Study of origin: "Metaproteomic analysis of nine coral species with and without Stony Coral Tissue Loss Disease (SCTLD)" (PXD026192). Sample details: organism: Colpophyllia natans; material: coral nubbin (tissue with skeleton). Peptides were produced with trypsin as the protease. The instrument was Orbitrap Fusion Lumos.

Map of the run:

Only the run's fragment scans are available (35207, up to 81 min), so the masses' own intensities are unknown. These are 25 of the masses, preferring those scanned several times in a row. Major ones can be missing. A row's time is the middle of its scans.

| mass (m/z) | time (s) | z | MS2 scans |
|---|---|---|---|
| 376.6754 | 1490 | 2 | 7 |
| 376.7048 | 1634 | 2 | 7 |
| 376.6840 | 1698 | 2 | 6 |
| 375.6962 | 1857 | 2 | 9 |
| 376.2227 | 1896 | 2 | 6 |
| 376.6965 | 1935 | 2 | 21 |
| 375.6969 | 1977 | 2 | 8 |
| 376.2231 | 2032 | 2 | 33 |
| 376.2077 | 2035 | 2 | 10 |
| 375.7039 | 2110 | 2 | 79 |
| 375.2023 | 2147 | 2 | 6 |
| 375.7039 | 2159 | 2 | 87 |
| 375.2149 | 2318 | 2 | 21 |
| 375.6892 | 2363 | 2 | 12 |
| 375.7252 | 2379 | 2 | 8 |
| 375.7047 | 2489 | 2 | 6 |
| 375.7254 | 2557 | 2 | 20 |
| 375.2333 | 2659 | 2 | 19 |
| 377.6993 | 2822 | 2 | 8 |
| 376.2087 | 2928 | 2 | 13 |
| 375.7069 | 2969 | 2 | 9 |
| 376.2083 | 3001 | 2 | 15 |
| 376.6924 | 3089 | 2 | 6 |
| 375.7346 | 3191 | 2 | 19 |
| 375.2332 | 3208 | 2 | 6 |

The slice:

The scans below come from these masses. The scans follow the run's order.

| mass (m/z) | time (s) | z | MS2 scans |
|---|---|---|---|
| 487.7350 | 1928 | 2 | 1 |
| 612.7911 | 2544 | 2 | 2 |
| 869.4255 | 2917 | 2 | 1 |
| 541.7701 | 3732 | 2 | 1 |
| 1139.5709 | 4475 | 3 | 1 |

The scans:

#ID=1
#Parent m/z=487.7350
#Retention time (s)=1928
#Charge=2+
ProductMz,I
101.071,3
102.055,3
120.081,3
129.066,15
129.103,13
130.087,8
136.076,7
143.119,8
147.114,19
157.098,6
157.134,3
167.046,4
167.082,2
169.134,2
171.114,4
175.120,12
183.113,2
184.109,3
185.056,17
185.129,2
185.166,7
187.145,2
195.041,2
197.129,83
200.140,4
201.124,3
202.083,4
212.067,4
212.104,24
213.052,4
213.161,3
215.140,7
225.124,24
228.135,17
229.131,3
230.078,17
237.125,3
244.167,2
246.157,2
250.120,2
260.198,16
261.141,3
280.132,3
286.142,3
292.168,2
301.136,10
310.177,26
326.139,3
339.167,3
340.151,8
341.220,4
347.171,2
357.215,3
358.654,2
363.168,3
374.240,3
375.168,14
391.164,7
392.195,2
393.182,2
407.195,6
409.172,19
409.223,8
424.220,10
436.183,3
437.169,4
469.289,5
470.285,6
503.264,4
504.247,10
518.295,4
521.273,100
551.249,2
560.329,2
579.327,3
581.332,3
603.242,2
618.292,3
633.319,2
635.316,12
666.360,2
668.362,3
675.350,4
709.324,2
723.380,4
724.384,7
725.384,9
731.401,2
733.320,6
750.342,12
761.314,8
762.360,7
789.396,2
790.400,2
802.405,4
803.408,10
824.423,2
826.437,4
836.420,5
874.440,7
Rank 1: (pyro)-QLDNPNYK
Posterior probability: 0.99
Other contenders: none found
Ion assignments: imm Q (101.07) | y1-H2O (129.10) | y1-NH3 (130.09) | imm Y (136.08) | y1 (147.11) | internal NP-CO (184.11) | a2 (197.13) | internal DN-CO (202.08) | internal NP (212.10) | b2 (225.12) | internal DN (230.08) | y4++ (261.14) | y2-H2O (292.17) | y2 (310.18) | b3 (340.15) | internal PNY (375.17) | y3-NH3 (407.20) | y3 (424.22) | b4-H2O (436.18) | b4-NH3 (437.17) | y4-H2O (503.26) | y4-NH3 (504.25) | y4 (521.27) | b5 (551.25) | y5-NH3 (618.29) | y5 (635.32) | y6-NH3 (733.32) | y6 (750.34)

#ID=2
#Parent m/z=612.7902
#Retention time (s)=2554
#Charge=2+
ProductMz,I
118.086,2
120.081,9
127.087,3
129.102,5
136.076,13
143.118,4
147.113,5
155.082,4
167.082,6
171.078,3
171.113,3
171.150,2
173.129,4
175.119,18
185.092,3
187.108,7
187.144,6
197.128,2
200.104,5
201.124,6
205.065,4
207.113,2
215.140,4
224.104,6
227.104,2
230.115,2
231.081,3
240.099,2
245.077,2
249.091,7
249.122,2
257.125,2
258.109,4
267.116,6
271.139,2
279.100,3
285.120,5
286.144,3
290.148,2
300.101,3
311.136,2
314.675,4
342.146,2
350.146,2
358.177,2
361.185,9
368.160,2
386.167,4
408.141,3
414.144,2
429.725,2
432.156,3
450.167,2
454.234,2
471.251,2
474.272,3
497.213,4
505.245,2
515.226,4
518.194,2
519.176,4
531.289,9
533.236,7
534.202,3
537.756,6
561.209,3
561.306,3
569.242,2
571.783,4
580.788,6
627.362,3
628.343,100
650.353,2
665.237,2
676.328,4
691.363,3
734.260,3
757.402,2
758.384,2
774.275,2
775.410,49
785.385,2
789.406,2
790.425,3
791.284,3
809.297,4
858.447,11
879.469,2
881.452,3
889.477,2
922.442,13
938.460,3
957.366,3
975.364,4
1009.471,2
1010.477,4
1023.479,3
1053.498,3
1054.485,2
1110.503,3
Rank 1: GGSTMYPGIADR
Posterior probability: 0.99
Other contenders: none found
Ion assignments: imm Y (136.08) | y1 (175.12) | b4-H2O (285.12) | y2 (290.15) | y6++ (314.68) | y3 (361.19) | internal PGIAD (454.23) | y4 (474.27) | y5 (531.29) | y6 (628.34) | y8 (922.44) | y9 (1023.48) | y10 (1110.50)

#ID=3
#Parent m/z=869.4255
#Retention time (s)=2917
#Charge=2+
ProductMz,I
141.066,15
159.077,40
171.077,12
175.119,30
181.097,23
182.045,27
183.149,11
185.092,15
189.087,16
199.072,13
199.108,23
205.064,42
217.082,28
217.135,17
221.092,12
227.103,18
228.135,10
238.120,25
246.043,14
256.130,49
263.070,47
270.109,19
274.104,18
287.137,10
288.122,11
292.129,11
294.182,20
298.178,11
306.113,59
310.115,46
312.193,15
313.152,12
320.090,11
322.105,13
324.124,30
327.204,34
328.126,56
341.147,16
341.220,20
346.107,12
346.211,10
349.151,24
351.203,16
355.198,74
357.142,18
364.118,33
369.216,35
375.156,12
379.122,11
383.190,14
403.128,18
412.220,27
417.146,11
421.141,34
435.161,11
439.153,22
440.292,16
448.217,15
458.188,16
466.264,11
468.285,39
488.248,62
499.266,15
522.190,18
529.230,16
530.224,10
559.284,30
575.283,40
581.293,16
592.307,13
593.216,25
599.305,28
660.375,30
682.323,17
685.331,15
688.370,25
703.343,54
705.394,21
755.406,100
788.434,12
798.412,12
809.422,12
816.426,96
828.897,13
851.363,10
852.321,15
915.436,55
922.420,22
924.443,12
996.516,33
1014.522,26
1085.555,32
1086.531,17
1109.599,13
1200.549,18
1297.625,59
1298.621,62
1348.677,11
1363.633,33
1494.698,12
Rank 1: IPSAVGYQPTLATDM(ox)GT
Posterior probability: 0.99
Other contenders: none found
Ion assignments: y2-H2O (159.08) | a2 (183.15) | internal AVG (228.14) | internal PSA-H2O (238.12) | internal PSA (256.13) | internal ATD-H2O (270.11) | internal ATD (288.12) | internal PTL-H2O (294.18) | b3 (298.18) | y3-H2O (306.11) | internal PTL (312.19) | internal DM(ox)G (320.09) | y3 (324.12) | a4 (341.22) | internal TDM(ox)-H2O (346.11) | internal GYQ (349.15) | b4-H2O (351.20) | internal PSAV (355.20) | internal TDM(ox) (364.12) | b4 (369.22) | y4-CH4SO (375.16) | internal PSAVG (412.22) | y4-H2O (421.14) | y4 (439.15) | a5 (440.29) | b5 (468.29) | y5-H2O (522.19) | internal PSAVGY (575.28) | internal PTLATD (599.31) | a7 (660.38) | b7 (688.37) | a8 (788.43) | b8-H2O (798.41) | b8 (816.43) | y9 (922.42) | b10-H2O (996.52) | b10 (1014.52) | b11-H2O (1109.60)

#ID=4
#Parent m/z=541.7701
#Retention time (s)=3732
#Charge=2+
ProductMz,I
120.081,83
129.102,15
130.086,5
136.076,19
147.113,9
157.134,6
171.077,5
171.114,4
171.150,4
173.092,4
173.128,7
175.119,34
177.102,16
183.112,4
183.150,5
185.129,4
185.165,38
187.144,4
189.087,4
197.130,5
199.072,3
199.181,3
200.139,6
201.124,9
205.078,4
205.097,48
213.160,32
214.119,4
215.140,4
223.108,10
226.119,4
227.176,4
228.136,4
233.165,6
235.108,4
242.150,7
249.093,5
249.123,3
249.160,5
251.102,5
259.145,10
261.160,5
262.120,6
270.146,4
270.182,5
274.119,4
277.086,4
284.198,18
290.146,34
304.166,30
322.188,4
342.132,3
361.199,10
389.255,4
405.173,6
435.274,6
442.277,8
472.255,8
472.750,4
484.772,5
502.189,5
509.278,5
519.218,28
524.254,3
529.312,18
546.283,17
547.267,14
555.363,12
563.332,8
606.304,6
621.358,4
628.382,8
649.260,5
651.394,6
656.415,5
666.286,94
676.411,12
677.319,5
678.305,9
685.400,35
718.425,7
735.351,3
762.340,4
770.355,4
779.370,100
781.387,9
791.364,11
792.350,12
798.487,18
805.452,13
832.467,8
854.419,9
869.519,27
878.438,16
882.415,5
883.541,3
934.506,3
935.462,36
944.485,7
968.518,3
Rank 1: FGVIFNDDR
Posterior probability: 0.99
Other contenders: none found
Ion assignments: imm F (120.08) | y1 (175.12) | a2 (177.10) | internal VI-CO (185.17) | b2 (205.10) | internal VI (213.16) | internal IF-CO (233.17) | internal IF (261.16) | internal FN (262.12) | internal GVI (270.18) | y2 (290.15) | b3 (304.17) | y3 (405.17) | y4-NH3 (502.19) | y4 (519.22) | y5-NH3 (649.26) | y5 (666.29) | y6-NH3 (762.34) | y6 (779.37) | y7 (878.44) | y8 (935.46)

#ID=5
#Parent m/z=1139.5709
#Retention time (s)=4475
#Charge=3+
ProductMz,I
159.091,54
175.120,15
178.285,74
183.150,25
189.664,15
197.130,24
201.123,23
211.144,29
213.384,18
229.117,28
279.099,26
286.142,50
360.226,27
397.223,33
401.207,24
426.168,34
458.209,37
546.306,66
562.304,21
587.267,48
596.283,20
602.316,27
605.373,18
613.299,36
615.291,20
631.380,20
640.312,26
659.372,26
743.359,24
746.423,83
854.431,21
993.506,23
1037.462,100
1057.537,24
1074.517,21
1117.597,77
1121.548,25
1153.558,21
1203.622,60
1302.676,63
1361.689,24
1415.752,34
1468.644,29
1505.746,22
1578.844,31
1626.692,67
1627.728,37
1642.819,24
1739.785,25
Rank 1: IKSFNVGPNPYTWFTM(ox)EALEETWRNLQK as its M+1 isotope
Posterior probability: 0.45
Other contenders: none found
Ion assignments: imm W (159.09) | y9++ (602.32) | b7 (746.42) | y8-NH3 (1057.54) | y9 (1203.62) | y27-H2O++ (1642.82)

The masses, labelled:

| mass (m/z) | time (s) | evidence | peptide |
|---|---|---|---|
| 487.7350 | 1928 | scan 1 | (pyro)-QLDNPNYK |
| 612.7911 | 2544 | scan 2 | GGSTMYPGIADR |
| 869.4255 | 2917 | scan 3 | IPSAVGYQPTLATDM(ox)GT |
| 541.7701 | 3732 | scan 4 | FGVIFNDDR |
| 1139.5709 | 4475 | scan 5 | IKSFNVGPNPYTWFTM(ox)EALEETWRNLQK as its M+1 isotope (only a guess) |